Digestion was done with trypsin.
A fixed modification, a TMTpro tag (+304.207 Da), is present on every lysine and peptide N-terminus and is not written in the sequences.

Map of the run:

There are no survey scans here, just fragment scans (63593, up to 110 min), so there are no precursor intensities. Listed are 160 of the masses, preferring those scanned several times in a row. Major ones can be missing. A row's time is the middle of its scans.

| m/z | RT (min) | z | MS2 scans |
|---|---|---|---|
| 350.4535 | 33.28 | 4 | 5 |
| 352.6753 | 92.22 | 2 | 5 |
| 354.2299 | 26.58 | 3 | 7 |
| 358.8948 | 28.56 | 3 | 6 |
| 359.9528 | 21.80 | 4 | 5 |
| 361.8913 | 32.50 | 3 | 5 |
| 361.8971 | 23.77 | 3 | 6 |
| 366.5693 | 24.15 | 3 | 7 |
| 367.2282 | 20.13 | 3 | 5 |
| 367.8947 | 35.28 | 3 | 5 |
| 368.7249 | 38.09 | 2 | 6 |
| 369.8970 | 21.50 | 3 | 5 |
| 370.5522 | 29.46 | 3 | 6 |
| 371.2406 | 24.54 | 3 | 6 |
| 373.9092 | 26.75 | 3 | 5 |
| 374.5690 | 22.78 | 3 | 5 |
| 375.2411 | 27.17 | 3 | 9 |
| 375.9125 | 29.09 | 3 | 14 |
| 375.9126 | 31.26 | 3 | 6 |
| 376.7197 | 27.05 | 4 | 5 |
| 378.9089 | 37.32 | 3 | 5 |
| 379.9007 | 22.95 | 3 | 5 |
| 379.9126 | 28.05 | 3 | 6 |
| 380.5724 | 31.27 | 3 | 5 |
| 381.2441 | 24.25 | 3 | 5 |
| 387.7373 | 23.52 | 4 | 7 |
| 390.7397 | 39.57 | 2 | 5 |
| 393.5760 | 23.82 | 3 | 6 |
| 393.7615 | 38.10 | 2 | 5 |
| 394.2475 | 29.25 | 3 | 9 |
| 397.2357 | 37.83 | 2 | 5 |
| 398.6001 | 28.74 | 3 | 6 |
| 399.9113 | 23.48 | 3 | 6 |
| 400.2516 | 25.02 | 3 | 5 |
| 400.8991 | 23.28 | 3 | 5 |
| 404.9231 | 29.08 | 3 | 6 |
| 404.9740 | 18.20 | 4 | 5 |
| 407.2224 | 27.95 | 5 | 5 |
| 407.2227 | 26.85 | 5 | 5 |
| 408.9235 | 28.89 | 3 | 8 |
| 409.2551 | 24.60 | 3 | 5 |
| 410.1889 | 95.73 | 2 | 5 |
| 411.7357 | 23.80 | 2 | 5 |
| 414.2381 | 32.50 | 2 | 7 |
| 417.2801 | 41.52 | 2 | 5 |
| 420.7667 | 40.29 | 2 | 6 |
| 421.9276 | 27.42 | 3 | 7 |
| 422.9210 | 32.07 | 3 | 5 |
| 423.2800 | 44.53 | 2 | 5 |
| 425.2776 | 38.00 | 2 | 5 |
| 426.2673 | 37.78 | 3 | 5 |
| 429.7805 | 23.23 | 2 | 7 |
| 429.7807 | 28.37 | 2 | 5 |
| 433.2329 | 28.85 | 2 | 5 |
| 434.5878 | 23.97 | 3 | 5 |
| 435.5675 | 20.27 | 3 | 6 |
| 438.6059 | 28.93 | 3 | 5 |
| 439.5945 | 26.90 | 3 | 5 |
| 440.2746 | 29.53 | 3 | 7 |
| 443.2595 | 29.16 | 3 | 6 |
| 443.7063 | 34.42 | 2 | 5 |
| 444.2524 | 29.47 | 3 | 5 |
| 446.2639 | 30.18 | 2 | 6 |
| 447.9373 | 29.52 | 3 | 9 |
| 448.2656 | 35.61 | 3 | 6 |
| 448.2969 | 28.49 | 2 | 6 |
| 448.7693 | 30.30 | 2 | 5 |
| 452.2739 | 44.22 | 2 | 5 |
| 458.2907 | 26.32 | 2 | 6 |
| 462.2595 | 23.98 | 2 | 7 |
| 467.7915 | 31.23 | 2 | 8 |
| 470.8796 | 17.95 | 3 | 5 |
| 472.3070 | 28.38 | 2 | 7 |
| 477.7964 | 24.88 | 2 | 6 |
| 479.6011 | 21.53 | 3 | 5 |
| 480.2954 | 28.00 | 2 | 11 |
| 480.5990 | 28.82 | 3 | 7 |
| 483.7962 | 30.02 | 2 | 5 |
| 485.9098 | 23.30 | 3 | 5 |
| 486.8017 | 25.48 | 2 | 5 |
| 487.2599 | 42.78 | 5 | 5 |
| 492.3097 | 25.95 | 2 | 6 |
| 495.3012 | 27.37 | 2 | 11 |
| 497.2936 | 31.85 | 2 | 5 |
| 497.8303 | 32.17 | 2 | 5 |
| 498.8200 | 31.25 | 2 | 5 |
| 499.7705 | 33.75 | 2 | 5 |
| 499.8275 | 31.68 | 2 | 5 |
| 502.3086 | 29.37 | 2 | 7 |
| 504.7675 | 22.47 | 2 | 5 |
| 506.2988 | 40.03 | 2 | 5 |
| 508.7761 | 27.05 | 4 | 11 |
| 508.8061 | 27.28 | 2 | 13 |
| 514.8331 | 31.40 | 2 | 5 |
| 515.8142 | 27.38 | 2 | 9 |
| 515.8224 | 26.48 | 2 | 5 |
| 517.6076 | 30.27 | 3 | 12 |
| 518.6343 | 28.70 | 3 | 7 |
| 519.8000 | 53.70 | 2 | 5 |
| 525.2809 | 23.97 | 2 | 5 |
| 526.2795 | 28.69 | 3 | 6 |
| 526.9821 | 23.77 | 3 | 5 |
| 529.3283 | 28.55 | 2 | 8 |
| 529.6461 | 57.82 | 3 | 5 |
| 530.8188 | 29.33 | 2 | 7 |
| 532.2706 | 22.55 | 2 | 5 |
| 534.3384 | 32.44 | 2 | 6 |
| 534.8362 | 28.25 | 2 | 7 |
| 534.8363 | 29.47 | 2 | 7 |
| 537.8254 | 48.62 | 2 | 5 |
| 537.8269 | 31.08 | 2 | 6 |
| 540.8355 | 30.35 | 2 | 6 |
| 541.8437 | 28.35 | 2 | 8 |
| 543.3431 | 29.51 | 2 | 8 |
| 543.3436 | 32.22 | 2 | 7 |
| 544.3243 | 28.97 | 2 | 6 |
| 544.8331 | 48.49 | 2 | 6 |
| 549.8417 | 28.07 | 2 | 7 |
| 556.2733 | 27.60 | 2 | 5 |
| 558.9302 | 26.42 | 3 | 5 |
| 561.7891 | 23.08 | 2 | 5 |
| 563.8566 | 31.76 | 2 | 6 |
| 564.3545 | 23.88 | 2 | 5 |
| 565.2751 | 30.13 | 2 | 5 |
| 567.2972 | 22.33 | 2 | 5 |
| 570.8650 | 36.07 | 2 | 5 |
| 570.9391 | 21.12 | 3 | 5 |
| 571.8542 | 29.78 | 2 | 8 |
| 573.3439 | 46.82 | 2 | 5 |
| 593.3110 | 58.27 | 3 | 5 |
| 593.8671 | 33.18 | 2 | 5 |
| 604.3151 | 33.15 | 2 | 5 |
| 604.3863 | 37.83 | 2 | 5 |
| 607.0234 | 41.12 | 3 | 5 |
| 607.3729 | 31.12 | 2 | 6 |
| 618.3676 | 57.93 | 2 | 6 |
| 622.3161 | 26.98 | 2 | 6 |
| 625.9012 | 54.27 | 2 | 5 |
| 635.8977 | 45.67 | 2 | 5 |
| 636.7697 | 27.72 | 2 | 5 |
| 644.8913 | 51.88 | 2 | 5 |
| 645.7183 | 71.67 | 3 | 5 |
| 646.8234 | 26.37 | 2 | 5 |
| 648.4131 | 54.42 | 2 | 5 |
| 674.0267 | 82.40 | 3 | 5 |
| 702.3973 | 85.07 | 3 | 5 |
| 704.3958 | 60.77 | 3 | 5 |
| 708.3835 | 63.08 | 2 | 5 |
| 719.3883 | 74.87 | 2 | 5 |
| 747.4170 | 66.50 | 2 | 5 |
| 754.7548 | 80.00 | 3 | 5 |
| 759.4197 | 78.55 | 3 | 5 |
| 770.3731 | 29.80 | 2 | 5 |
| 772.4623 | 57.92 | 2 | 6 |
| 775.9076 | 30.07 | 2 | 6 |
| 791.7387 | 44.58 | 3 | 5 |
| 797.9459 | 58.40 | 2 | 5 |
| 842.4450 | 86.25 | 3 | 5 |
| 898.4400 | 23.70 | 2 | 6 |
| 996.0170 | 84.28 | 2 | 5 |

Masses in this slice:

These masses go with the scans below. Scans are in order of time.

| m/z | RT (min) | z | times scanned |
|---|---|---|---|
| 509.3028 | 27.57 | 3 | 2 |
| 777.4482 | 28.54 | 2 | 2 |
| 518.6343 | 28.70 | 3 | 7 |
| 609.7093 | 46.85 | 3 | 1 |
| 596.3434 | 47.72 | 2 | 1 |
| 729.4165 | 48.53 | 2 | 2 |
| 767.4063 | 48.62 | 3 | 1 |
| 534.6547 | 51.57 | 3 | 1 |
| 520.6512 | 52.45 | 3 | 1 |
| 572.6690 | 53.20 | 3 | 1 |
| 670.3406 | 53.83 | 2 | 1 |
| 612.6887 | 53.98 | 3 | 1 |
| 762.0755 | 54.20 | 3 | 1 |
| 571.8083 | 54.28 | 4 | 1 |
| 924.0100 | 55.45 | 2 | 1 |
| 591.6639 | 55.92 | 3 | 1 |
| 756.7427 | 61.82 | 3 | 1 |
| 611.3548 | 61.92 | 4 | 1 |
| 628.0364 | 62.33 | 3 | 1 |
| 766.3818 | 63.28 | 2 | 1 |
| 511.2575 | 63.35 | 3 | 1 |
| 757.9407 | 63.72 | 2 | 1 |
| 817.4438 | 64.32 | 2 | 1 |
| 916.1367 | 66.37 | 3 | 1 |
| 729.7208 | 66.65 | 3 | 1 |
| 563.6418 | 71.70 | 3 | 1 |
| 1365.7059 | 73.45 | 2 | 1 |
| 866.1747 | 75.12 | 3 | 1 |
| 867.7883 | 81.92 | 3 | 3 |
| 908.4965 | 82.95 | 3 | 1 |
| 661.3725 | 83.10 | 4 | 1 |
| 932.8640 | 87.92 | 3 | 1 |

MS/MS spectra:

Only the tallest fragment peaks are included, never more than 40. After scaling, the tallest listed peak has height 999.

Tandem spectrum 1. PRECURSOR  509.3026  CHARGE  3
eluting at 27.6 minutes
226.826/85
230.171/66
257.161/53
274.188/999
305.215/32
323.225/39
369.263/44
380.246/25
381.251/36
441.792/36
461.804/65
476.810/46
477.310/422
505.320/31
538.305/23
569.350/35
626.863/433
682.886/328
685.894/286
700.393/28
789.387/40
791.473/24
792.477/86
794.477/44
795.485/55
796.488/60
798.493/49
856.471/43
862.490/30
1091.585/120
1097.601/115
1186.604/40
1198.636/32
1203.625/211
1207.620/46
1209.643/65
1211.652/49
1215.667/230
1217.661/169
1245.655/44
Fragment matches: y2 = 274.188, y7 = 789.387, b1 2+ = 369.263, b3 2+ = 461.804, b4 2+ = 505.320, b5 2+ = 569.350, b6 2+ = 626.863, y2-NH3 = 257.161, whole tag = 305.215
Candidate: KGQSQDVR
Estimated probability: 0.98

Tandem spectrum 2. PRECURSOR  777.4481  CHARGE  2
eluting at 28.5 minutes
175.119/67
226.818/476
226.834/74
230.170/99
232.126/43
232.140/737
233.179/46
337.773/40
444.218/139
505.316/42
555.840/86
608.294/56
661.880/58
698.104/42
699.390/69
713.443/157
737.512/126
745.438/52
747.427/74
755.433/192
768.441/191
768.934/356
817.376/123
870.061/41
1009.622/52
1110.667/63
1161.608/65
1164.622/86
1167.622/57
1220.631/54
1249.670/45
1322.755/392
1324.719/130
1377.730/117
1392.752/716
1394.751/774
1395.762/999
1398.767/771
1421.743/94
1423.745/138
Fragment matches: y1 = 175.119, y2 = 232.140, y4 = 444.218, y8 = 817.376, b1 = 737.512, b4 = 1009.622, b4 2+ = 505.316, b5 = 1110.667, b5 2+ = 555.840, b7 = 1322.755, b7 2+ = 661.880, p-H2O 2+ = 768.441, p-NH3 2+ = 768.934
Candidate: KTGNTPDGR
Estimated probability: 0.98

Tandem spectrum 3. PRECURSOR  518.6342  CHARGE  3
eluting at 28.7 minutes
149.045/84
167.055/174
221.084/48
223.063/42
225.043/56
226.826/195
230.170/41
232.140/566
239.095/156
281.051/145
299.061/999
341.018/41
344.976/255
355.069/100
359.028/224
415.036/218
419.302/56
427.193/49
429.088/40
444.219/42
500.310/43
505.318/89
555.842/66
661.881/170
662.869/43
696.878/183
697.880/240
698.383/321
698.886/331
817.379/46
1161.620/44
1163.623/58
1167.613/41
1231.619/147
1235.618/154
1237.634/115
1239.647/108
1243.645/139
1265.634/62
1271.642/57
The same neutral mass as scan 2, at another charge and at about the same time. The peaks in common include scan 2's b4 2+, b5 2+, b7 2+, y2, y4 and y8.
Fragment matches: y2 = 232.140, y4 = 444.219, y8 = 817.379, b4 2+ = 505.318, b5 2+ = 555.842, b7 2+ = 661.881, y4-NH3 = 427.193
Candidate: KTGNTPDGR
Estimated probability: 0.99

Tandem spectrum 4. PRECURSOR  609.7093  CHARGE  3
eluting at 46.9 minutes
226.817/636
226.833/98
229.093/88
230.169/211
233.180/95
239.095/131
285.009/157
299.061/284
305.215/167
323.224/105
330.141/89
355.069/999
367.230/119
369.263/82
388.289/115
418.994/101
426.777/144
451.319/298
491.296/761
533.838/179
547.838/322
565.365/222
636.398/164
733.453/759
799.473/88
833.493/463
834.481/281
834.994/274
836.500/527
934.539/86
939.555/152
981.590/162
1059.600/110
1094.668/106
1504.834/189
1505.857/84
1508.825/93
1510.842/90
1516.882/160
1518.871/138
Fragment matches: y1 = 451.319, y2 = 565.365, y3 = 636.398, y4 = 733.453, y4 2+ = 367.230, b1 2+ = 369.263, b2 2+ = 426.777, b3 = 981.590, b3 2+ = 491.296, b4 = 1094.668, b4 2+ = 547.838, whole tag = 305.215
Candidate: KDEIPANK
Estimated probability: 0.99

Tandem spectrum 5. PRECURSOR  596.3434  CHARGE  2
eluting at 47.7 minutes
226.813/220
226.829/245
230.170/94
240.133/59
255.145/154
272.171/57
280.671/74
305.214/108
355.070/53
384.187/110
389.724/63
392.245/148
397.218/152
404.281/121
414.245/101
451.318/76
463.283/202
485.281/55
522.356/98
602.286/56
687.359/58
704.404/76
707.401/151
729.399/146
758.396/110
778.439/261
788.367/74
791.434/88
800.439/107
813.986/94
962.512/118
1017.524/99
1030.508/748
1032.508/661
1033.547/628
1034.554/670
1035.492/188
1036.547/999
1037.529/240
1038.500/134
Fragment matches: y4 = 414.245, y5 = 485.281, y7 = 729.399, y8 = 800.439, b1 = 392.245, b2 = 463.283, b4 = 707.401, b5 = 778.439, y4-NH3 = 397.218, whole tag = 305.214
Candidate: SAPFAPAAR
Estimated probability: 0.98

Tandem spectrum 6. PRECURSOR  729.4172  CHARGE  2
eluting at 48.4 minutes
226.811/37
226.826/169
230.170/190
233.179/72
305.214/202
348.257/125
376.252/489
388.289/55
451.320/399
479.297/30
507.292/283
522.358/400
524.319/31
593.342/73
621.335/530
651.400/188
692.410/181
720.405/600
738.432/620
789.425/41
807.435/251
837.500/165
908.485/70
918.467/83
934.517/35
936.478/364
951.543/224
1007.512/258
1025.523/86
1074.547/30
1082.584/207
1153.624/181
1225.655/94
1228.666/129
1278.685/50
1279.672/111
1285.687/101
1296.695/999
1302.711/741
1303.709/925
Fragment matches: y1 = 451.320, y2 = 522.358, y3 = 651.400, y4 = 738.432, y5 = 837.500, y6 = 951.543, y7 = 1082.584, b1 = 376.252, b2 = 507.292, b3 = 621.335, b4 = 720.405, b5 = 807.435, b6 = 936.478, b7 = 1007.512, y6-NH3 = 934.517, b5-H2O = 789.425, b6-H2O = 918.467, a1 = 348.257, a2 = 479.297, a3 = 593.342, a4 = 692.410, a6 = 908.485, whole tag = 305.214
Candidate: AMNVSEAK
Estimated probability: 0.99

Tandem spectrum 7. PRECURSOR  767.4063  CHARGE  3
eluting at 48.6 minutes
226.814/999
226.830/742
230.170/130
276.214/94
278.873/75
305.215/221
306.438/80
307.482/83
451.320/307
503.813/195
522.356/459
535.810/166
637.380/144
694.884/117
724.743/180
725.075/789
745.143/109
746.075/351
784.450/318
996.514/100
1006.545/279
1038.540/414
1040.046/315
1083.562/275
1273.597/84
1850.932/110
Fragment matches: y1 = 451.320, y2 = 522.356, y3 = 637.380, y4 = 784.450, y7 = 1083.562, b4 2+ = 535.810, p-CH4SO 3+ = 746.075, whole tag = 305.215
Candidate: M[Oxidation]KGEM[Oxidation]PSDFDAK
Estimated probability: 0.99

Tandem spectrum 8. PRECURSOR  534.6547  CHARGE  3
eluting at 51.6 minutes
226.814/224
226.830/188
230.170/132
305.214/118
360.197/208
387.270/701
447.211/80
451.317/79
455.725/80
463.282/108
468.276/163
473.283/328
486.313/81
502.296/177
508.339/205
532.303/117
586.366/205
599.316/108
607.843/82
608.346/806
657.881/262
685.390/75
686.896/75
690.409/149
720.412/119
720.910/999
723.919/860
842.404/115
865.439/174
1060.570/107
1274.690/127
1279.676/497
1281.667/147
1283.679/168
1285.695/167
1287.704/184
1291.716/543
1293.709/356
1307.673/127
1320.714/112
Fragment matches: y3 = 387.270, y4 = 502.296, y7 = 865.439, b3 2+ = 486.313, b5 2+ = 608.346, b6 2+ = 657.881, whole tag = 305.214
Candidate: KAYEDVIR
Estimated probability: 0.99

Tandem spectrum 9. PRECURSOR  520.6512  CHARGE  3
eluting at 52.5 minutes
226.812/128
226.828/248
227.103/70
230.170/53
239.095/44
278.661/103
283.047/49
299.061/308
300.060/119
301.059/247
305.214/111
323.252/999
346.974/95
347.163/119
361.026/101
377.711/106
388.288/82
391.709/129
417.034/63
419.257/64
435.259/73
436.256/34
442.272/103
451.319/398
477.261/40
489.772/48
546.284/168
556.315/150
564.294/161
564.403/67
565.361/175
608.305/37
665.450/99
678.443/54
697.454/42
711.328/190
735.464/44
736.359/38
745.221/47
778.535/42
Fragment matches: y1 = 451.319, y2 = 564.403, y3 = 665.450, y4 = 778.535, b1 = 442.272, b2 = 556.315, b2 2+ = 278.661, b4 2+ = 391.709, b6-H2O 2+ = 489.772, whole tag = 305.214
Candidate: HNPELTLK
Estimated probability: 0.99

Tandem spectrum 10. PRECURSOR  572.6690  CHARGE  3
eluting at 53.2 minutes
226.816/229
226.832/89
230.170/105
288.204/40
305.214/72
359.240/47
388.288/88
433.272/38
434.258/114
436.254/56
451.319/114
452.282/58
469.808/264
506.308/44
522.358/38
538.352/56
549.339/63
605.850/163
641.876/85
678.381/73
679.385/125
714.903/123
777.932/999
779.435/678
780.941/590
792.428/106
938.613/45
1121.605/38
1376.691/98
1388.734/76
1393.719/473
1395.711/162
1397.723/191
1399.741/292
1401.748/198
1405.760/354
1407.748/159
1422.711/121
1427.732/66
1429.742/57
Fragment matches: y2 = 288.204, y3 = 359.240, y4 = 506.308, y5 = 938.613, y5 2+ = 469.808, y8 2+ = 641.876, b1 = 434.258, b5 2+ = 605.850, b6 2+ = 679.385, b7 2+ = 714.903, whole tag = 305.214
Candidate: ETQDKFALR
Estimated probability: 0.99

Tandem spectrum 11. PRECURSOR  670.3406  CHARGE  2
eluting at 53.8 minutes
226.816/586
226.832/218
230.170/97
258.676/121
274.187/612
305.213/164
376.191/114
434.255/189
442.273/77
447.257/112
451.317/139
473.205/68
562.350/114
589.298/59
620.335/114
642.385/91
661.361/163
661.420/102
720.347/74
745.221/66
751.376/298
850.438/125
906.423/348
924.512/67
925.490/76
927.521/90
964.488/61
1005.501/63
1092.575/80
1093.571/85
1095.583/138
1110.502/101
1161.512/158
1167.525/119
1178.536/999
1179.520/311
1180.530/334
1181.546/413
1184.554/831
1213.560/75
Fragment matches: y4 = 376.191, y6 = 589.298, y7 = 720.347, y8 = 906.423, b1 = 434.255, b2 = 620.335, b3 = 751.376, b4 = 850.438, b5 = 964.488, y5-NH3 = 473.205, whole tag = 305.213
Candidate: EWMVNGSGR
Estimated probability: 0.99

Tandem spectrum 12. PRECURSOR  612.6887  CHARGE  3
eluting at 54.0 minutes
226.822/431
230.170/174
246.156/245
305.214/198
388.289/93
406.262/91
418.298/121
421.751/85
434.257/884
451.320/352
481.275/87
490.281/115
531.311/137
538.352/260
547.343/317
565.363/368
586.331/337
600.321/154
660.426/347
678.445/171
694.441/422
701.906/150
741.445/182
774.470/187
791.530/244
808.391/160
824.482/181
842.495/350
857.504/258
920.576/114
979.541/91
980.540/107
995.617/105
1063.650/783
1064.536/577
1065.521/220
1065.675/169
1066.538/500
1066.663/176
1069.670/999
Fragment matches: y1 = 451.320, y2 = 538.352, y4 = 694.441, y5 = 857.504, y10 2+ = 701.906, b1 = 434.257, b2 = 531.311, b4 = 741.445, b5 = 842.495, b6 2+ = 490.281, b8 2+ = 600.321, b5-H2O = 824.482, b6-H2O 2+ = 481.275, a1 = 406.262, whole tag = 305.214
Candidate: EPPLTHYGVSK
Estimated probability: 0.99

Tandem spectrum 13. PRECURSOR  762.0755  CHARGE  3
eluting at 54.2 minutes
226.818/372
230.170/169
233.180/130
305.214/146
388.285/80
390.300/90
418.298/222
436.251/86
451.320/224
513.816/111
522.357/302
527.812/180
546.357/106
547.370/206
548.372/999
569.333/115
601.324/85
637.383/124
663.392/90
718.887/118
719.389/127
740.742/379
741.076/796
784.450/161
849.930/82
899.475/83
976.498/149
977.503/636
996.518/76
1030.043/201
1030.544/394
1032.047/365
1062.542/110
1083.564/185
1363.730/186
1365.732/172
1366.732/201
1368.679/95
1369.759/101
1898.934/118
Relative to scan 7, the neutral mass is about 15.99 Da lighter. Shared peaks include that scan's y1, y2, y3, y4 and y7. Shifted by that mass, divided by the ion's charge: that scan's b4 2+ to 527.812.
Fragment matches: y1 = 451.320, y2 = 522.357, y3 = 637.383, y4 = 784.450, y5 = 899.475, y7 = 1083.564, b1 = 436.251, b4 2+ = 527.812, b5 2+ = 601.324, p-CH4SO 3+ = 740.742, whole tag = 305.214, p-CH4SO 3+ 13C = 741.076
Candidate: MKGEM[Oxidation]PSDFDAK
Estimated probability: 0.99

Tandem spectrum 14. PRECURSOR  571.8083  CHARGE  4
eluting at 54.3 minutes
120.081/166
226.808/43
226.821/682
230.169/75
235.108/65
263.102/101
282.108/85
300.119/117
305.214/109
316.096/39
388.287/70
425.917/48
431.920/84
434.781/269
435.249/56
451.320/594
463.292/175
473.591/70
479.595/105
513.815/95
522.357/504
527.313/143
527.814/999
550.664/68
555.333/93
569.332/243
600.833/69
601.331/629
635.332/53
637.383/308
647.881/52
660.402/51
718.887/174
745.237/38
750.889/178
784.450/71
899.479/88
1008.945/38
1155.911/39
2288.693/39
The same neutral mass as scan 13, in a different charge state and at about the same time. Shared peaks include scan 13's b4 2+, b5 2+, y1, y2, y3, y4 and y5.
Fragment matches: y1 = 451.320, y2 = 522.357, y3 = 637.383, y4 = 784.450, y5 = 899.479, b2 2+ = 434.781, b3 2+ = 463.292, b4 2+ = 527.814, b5 2+ = 601.331, b8 2+ = 750.889, internal DF-CO = 235.108, internal DF = 263.102, internal PSD-H2O = 282.108, internal PSD = 300.119, imm(F) = 120.081, whole tag = 305.214
Candidate: MKGEM[Oxidation]PSDFDAK
Estimated probability: 0.99

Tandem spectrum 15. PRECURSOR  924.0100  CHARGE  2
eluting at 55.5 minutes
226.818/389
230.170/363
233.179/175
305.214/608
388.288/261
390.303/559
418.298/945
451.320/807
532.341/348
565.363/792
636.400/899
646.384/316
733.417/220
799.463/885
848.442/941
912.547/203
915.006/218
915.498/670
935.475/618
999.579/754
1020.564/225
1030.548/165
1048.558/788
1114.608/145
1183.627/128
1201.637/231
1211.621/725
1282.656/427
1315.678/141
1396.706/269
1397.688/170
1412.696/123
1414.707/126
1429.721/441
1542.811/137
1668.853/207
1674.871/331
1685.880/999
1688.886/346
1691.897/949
Fragment matches: y1 = 451.320, y2 = 565.363, y3 = 636.400, y4 = 799.463, y5 = 912.547, y6 = 999.579, y7 = 1114.608, y8 = 1201.637, y9 = 1315.678, y10 = 1429.721, b1 = 418.298, b2 = 532.341, b3 = 646.384, b4 = 733.417, b5 = 848.442, b6 = 935.475, b7 = 1048.558, b8 = 1211.621, b9 = 1282.656, b10 = 1396.706, y8-H2O = 1183.627, y10-NH3 = 1412.696, b7-H2O = 1030.548, a1 = 390.303, a7 = 1020.564, p-H2O 2+ = 915.006, p-NH3 2+ = 915.498, whole tag = 305.214
Candidate: INNSDSLYANK
Estimated probability: 0.99

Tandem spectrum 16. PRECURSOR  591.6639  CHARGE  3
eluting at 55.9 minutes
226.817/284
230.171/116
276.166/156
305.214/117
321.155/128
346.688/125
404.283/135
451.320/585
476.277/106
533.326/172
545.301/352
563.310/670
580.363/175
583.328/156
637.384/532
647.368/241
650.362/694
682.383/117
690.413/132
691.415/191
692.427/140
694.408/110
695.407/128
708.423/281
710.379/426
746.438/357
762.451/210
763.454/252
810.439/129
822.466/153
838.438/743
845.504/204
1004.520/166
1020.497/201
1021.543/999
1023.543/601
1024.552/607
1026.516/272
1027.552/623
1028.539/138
Fragment matches: y1 = 451.320, y2 = 580.363, y3 = 637.384, y4 = 708.423, y5 = 822.466, b2 = 476.277, b3 = 563.310, b4 = 710.379, b5 = 838.438, y4-H2O = 690.413, b3-H2O = 545.301, a4 = 682.383, a5 = 810.439, whole tag = 305.214
Candidate: NGSFQINAGEK
Estimated probability: 0.99
Likely also present: LDNVVYR/2 at m/z 591.84, with b2 = 533.326, b3 = 647.368, y5 = 650.362, b4 = 746.438, b5 = 845.504

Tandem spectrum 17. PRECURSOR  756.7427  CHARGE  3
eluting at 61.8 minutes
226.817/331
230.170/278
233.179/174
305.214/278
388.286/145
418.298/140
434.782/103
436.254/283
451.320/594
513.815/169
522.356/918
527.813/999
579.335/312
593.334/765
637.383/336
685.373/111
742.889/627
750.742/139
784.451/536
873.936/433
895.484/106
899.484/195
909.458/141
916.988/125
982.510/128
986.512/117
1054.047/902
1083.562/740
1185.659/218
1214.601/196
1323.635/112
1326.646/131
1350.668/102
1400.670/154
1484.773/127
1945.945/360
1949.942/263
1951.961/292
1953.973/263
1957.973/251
Against scan 14, this peptide measures about 16.00 Da lighter. Recurring here: scan 14's b2 2+, b4 2+, y1, y2, y3, y4 and y5. Moved by the same mass, divided by the ion's charge: that scan's b5 2+ to 593.334, b8 2+ to 742.889.
Fragment matches: y1 = 451.320, y2 = 522.356, y3 = 637.383, y4 = 784.451, y5 = 899.484, y6 = 986.512, y7 = 1083.562, y8 = 1214.601, y10 = 1400.670, y11 2+ = 916.988, b1 = 436.254, b2 2+ = 434.782, b4 2+ = 527.813, b5 = 1185.659, b5 2+ = 593.334, b7 2+ = 685.373, b8 = 1484.773, b8 2+ = 742.889, b10 2+ = 873.936, b11 2+ = 909.458, p-H2O 3+ = 750.742, whole tag = 305.214
Candidate: MKGEMPSDFDAK
Estimated probability: 0.99

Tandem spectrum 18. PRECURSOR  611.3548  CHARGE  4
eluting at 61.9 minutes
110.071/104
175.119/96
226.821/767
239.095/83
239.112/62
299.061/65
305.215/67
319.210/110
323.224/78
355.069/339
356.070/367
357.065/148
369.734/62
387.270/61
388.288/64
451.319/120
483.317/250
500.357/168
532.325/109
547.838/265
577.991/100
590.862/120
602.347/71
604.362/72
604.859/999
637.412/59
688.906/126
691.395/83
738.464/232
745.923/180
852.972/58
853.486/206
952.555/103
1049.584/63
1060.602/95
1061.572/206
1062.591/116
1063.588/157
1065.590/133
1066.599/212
Fragment matches: y1 = 175.119, y3 = 387.270, y4 = 500.357, y5 = 637.412, y5 2+ = 319.210, y6 = 738.464, y6 2+ = 369.734, y7 = 853.486, y8 = 952.555, y9 = 1066.599, b3 2+ = 483.317, b4 2+ = 547.838, b5 2+ = 604.859, b7 2+ = 688.906, b8 2+ = 745.923, b10 2+ = 852.972, internal TH = 239.112, imm(H) = 110.071, whole tag = 305.215
Candidate: IDKENPANVDTHLVLR
Estimated probability: 0.99

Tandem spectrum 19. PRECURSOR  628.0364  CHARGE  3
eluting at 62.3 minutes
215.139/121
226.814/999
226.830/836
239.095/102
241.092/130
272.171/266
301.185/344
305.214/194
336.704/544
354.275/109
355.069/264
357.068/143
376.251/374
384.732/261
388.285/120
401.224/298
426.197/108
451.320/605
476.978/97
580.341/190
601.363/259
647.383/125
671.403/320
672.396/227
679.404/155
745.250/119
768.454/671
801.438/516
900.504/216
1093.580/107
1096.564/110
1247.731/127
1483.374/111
Fragment matches: y1 = 451.320, y3 = 671.403, y4 = 768.454, y4 2+ = 384.732, b1 = 376.251, b3 = 601.363, b4 = 672.396, b5 = 801.438, b6 = 900.504, internal PQAE = 426.197, whole tag = 305.214
Candidate: APQAEVLTPGYK
Estimated probability: 0.99

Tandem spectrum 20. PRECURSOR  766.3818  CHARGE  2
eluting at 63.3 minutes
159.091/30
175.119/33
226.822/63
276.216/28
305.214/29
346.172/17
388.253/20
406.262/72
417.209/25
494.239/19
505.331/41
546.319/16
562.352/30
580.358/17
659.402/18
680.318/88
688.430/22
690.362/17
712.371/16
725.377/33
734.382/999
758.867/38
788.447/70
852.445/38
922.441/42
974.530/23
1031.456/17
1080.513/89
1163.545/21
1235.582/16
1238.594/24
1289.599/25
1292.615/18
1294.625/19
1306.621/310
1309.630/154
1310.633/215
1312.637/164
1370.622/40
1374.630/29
Fragment matches: y1 = 175.119, y4 = 494.239, y5 = 680.318, y7 = 922.441, y9 = 1080.513, b5 = 852.445, y3-NH3 = 346.172, b3-CH4SO = 546.319, b4-CH4SO = 659.402, b5-CH4SO = 788.447, b6-CH4SO = 974.530, b8-H2O = 1238.594, p-CH4SO 2+ = 734.382, imm(W) = 159.091, whole tag = 305.214
Candidate: M[Oxidation]GTIEWMSTR
Estimated probability: 0.90

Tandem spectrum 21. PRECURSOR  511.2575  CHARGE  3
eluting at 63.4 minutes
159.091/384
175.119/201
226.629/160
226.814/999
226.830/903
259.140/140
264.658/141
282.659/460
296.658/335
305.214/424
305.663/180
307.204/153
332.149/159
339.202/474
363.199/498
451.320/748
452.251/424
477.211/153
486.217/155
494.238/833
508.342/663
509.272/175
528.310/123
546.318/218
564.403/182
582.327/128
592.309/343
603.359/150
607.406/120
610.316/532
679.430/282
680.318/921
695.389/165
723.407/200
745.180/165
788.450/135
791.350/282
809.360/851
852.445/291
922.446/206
Same neutral mass as scan 20, in a different charge state and at about the same time. Shared peaks include that scan's b5, y1, y4, y5 and y7.
Fragment matches: y1 = 175.119, y3 = 363.199, y4 = 494.238, y5 = 680.318, y6 = 809.360, y7 = 922.446, b1 = 452.251, b2 = 509.272, b3 = 610.316, b4 = 723.407, b5 = 852.445, y2-NH3 = 259.140, y4-NH3 = 477.211, y5-NH3 2+ = 332.149, y6-H2O = 791.350, b3-CH4SO = 546.318, b3-H2O = 592.309, b5-CH4SO = 788.450, a3 = 582.327, imm(W) = 159.091, whole tag = 305.214
Candidate: M[Oxidation]GTIEWMSTR
Estimated probability: 0.99

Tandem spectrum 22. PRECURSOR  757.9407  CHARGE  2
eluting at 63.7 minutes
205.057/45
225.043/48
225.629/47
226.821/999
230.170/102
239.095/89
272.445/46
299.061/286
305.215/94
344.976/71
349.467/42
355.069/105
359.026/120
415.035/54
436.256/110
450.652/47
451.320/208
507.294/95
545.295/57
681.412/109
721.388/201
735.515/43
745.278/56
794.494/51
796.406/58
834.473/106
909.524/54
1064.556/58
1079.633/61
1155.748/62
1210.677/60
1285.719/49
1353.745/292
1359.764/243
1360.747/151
Fragment matches: y1 = 451.320, y3 = 681.412, y4 = 794.494, y5 = 909.524, y7 = 1079.633, b1 = 436.256, b2 = 507.294, b4 = 721.388, b5 = 834.473, b7 = 1064.556, whole tag = 305.215
Candidate: MAVDITEK
Estimated probability: 0.99

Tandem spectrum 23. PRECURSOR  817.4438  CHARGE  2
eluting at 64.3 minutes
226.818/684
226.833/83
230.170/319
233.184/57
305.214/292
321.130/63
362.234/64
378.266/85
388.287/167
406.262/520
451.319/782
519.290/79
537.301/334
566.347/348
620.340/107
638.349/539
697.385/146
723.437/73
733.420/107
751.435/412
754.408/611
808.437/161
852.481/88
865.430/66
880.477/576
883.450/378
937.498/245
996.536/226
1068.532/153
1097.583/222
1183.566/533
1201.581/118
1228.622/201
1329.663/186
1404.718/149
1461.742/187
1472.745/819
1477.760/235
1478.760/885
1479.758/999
Fragment matches: y1 = 451.319, y2 = 566.347, y3 = 697.385, y4 = 754.408, y5 = 883.450, y6 = 996.536, y7 = 1097.583, y8 = 1228.622, b1 = 406.262, b2 = 537.301, b3 = 638.349, b4 = 751.435, b5 = 880.477, b6 = 937.498, b7 = 1068.532, b8 = 1183.566, b2-H2O = 519.290, b3-H2O = 620.340, b4-H2O = 733.420, a1 = 378.266, a4 = 723.437, a5 = 852.481, p-H2O 2+ = 808.437, whole tag = 305.214
Candidate: TMTLEGMDK
Estimated probability: 0.99

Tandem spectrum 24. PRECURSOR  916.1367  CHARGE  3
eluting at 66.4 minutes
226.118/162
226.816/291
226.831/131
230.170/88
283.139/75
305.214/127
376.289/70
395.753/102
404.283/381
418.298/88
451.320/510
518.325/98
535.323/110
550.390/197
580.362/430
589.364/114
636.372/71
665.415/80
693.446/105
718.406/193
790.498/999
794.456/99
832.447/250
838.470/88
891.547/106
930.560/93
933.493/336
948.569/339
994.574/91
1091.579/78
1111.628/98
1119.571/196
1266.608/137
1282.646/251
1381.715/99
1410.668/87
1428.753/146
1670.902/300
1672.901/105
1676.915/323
Fragment matches: y1 = 451.320, y2 = 580.362, y3 = 693.446, y4 = 790.498, y4 2+ = 395.753, y5 = 891.547, y6 = 948.569, y7 = 1111.628, b1 = 404.283, b2 = 518.325, b3 = 589.364, b4 = 718.406, b5 = 832.447, b6 = 933.493, b7 = 1119.571, b8 = 1266.608, b10 = 1410.668, y6-H2O = 930.560, a1 = 376.289, a7 = 1091.579, internal PQ = 226.118, internal GPQ = 283.139, whole tag = 305.214
Candidate: VNAENTWM[Oxidation]SGPQYGTPIEK
Estimated probability: 0.99
Likely also present: VMTTTSIEDVK/2 at m/z 916.52, with b2 = 535.323, y2 = 550.390, b3 = 636.372, y3 = 665.415, y4 = 794.456, b5 = 838.470, y6 = 994.574, b9 = 1282.646, b10 = 1381.715, y10 = 1428.753

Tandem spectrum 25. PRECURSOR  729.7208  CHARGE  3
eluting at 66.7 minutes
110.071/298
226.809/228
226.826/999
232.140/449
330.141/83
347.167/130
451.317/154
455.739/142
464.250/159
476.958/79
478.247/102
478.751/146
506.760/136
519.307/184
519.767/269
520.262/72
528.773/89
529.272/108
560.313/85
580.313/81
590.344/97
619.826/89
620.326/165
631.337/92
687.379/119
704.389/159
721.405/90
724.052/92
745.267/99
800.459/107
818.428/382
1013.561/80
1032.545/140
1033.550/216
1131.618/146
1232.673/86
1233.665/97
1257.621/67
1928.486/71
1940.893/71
Fragment matches: no assignments
Candidate: no reliable match

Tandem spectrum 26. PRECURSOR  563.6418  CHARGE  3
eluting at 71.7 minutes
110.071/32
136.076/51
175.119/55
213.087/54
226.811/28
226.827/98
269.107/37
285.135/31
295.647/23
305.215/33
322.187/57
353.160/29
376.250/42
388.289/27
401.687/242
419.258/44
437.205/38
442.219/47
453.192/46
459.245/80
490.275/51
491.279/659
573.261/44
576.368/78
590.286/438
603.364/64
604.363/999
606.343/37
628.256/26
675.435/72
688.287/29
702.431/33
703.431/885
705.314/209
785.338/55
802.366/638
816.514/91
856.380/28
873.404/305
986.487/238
Fragment matches: y1 = 175.119, y2 = 322.187, y3 = 459.245, y4 = 590.286, y4 2+ = 295.647, y5 = 705.314, y5 2+ = 353.160, y6 = 802.366, y6 2+ = 401.687, y7 = 873.404, y7 2+ = 437.205, y8 = 986.487, b1 = 376.250, b2 = 491.279, b3 = 604.363, b4 = 703.431, b5 = 816.514, y3-NH3 = 442.219, y4-NH3 = 573.261, y5-NH3 = 688.287, y6-NH3 = 785.338, y7-NH3 = 856.380, a3 = 576.368, a4 = 675.435, internal PD = 213.087, internal MH = 269.107, internal HF = 285.135, internal PDMHF = 628.256, imm(H) = 110.071, whole tag = 305.215
Candidate: ADIVIAPDMHFR
Estimated probability: 0.99

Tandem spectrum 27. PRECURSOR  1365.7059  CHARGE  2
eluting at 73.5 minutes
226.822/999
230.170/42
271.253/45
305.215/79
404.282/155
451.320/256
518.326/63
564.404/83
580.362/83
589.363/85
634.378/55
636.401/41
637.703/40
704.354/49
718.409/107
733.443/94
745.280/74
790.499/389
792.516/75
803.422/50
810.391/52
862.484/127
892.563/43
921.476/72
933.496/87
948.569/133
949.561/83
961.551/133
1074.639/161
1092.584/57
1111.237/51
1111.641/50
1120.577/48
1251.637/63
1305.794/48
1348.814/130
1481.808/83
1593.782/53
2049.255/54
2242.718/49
Relative to scan 24, this peptide measures about 15.99 Da lighter. The peaks in common include scan 24's b3, b4, b6, y1, y2, y4, y6 and y7.
Fragment matches: y1 = 451.320, y2 = 580.362, y4 = 790.499, y6 = 948.569, y7 = 1111.641, b1 = 404.282, b2 = 518.326, b3 = 589.363, b4 = 718.409, b6 = 933.496, whole tag = 305.215
Candidate: VNAENTWMSGPQYGTPIEK
Estimated probability: 0.99

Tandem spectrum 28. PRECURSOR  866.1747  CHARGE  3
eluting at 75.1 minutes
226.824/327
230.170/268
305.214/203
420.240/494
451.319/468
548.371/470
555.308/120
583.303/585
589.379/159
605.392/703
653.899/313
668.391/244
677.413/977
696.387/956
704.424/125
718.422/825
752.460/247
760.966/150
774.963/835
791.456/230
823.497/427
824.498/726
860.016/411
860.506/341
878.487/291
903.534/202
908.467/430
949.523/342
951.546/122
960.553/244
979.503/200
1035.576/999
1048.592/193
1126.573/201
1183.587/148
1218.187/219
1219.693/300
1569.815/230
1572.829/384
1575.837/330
Fragment matches: y1 = 451.319, y3 = 677.413, y4 = 791.456, y5 = 878.487, y6 = 949.523, y7 = 1048.592, b6 2+ = 589.379, b7 2+ = 653.899, b8 2+ = 718.422, b9 2+ = 774.963, b10 2+ = 824.498, b11 2+ = 860.016, b12 2+ = 903.534, b13 2+ = 960.553, b13-H2O 2+ = 951.546, p-NH3 3+ = 860.506, whole tag = 305.214
Candidate: GAIQKAEEIVASNPEK
Estimated probability: 0.99
Likely also present: DYLPDAFGPK/2 at m/z 865.98, with y2 = 548.371, b2 = 583.303, y3 = 605.392, b3 = 696.387, y4 = 752.460, y5 = 823.497, b5 = 908.467, b6 = 979.503, y7 = 1035.576, b7 = 1126.573, b8 = 1183.587

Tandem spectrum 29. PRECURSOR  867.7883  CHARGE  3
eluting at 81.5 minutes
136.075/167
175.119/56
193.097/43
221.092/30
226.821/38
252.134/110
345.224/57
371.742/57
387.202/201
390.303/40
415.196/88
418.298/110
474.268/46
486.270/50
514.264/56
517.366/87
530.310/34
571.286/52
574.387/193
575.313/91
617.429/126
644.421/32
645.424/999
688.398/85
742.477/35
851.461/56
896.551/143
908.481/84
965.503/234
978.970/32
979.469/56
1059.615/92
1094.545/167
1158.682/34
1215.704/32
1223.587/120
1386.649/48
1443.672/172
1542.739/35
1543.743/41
Fragment matches: y1 = 175.119, y3 = 345.224, y4 = 474.268, y5 = 575.313, y6 = 688.398, y7 = 851.461, y8 = 908.481, y9 = 965.503, y10 = 1094.545, y11 = 1223.587, y12 = 1386.649, y13 = 1443.672, y14 = 1542.739, y18 2+ = 978.970, b1 = 418.298, b2 = 517.366, b3 = 574.387, b4 = 645.424, b5 = 742.477, b7 = 896.551, b8 = 1059.615, b9 = 1158.682, b10 = 1215.704, a1 = 390.303, a4 = 617.429, internal GY-CO = 193.097, internal GY = 221.092, internal PPG = 252.134, internal PPGY = 415.196, internal PPGYV = 514.264, internal PPGYVG = 571.286, imm(Y) = 136.075, y18 2+ 13C = 979.469, y14 13C = 1543.743
Candidate: LVGAPPGYVGYEEGGYLTEAVR
Estimated probability: 0.99

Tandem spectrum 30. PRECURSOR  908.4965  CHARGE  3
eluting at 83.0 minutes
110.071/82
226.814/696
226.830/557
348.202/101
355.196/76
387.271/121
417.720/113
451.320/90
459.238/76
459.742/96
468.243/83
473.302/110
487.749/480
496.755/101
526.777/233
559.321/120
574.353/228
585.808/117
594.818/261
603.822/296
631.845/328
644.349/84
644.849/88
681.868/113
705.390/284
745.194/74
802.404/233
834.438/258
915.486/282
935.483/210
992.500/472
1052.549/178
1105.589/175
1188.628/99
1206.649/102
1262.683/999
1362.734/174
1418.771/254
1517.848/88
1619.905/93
Fragment matches: y3 = 387.271, y5 = 559.321, y7 = 802.404, y8 = 915.486, y9 = 1052.549, y9 2+ = 526.777, y11 = 1262.683, y11 2+ = 631.845, y13 = 1418.771, y14 = 1517.848, b2 = 473.302, b3 = 574.353, b4 = 705.390, b5 = 834.438, b6 = 935.483, b7 = 992.500, b8 = 1105.589, b9 = 1206.649, b11 = 1362.734, b9-H2O = 1188.628, internal PLH = 348.202, imm(H) = 110.071
Candidate: PATMETGLTVGVPLHINEGDVLR
Estimated probability: 0.99

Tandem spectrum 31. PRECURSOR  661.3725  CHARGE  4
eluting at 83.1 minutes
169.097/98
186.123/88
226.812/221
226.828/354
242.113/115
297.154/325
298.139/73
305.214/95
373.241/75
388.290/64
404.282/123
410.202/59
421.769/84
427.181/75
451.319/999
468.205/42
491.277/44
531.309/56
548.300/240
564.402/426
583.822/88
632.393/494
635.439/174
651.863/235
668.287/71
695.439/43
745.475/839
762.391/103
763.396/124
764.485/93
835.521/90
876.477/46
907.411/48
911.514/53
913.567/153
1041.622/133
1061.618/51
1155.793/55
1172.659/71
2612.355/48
Fragment matches: y1 = 451.319, y2 = 564.402, y3 = 635.439, y4 = 764.485, y5 = 835.521, y7 = 1061.618, y7 2+ = 531.309, y10 2+ = 651.863, b1 = 404.282, b3 = 632.393, b4 = 745.475, b6 = 913.567, b7 = 1041.622, b8 = 1172.659, internal PA = 169.097, internal PGS = 242.113, internal PAQ = 297.154, internal PEA = 298.139, internal PAPGS = 410.202, internal PEAE = 427.181, internal PGSPE = 468.205, whole tag = 305.214
Candidate: VIDLPAQMPAPGSPEAEALK
Estimated probability: 0.99

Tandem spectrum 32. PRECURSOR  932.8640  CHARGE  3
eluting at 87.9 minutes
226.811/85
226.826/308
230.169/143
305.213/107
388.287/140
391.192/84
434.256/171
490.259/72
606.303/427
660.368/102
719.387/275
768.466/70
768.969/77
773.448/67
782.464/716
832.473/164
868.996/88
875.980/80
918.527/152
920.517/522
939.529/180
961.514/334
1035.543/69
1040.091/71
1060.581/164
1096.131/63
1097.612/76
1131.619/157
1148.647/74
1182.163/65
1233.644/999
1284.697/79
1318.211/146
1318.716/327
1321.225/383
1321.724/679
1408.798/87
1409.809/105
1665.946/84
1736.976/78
Fragment matches: y3 = 391.192, y4 = 490.259, y6 = 660.368, y7 = 773.448, y8 = 920.517, y9 = 1035.543, y11 = 1233.644, y12 = 1665.946, y13 = 1736.976, y13 2+ = 868.996, y14 2+ = 918.527, y17 2+ = 1096.131, y19 2+ = 1182.163, b1 = 434.256, b3 = 606.303, b4 = 719.387, b5 = 832.473, b6 = 961.514, b7 = 1060.581, b8 = 1131.619, b9 2+ = 782.464, b15 2+ = 1097.612, whole tag = 305.213
Candidate: EGDILEVAKPTDFLGIVSER
Estimated probability: 0.90

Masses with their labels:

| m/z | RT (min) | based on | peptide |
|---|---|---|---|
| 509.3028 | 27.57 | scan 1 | KGQSQDVR |
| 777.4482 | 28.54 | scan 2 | KTGNTPDGR |
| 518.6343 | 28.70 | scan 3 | KTGNTPDGR |
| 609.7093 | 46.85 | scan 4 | KDEIPANK |
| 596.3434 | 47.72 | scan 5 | SAPFAPAAR |
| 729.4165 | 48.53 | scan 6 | AMNVSEAK |
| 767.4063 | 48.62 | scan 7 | M[Oxidation]KGEM[Oxidation]PSDFDAK |
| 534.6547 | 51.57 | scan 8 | KAYEDVIR |
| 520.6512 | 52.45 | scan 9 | HNPELTLK |
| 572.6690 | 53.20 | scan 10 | ETQDKFALR |
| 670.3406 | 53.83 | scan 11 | EWMVNGSGR |
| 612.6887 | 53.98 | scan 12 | EPPLTHYGVSK |
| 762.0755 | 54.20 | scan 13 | MKGEM[Oxidation]PSDFDAK |
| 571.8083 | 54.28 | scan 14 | MKGEM[Oxidation]PSDFDAK |
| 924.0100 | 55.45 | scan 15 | INNSDSLYANK |
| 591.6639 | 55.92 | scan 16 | NGSFQINAGEK |
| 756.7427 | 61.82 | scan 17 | MKGEMPSDFDAK |
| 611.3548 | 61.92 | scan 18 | IDKENPANVDTHLVLR |
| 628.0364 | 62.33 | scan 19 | APQAEVLTPGYK |
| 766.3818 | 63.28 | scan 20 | M[Oxidation]GTIEWMSTR |
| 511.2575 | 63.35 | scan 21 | M[Oxidation]GTIEWMSTR |
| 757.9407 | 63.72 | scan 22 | MAVDITEK |
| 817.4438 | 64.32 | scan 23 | TMTLEGMDK |
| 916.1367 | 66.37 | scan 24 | VNAENTWM[Oxidation]SGPQYGTPIEK |
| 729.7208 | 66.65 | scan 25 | no label |
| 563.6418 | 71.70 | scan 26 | ADIVIAPDMHFR |
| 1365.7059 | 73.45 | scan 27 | VNAENTWMSGPQYGTPIEK |
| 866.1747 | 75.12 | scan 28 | GAIQKAEEIVASNPEK |
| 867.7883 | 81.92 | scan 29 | LVGAPPGYVGYEEGGYLTEAVR |
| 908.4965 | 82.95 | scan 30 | PATMETGLTVGVPLHINEGDVLR |
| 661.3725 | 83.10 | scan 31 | VIDLPAQMPAPGSPEAEALK |
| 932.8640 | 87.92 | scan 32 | EGDILEVAKPTDFLGIVSER |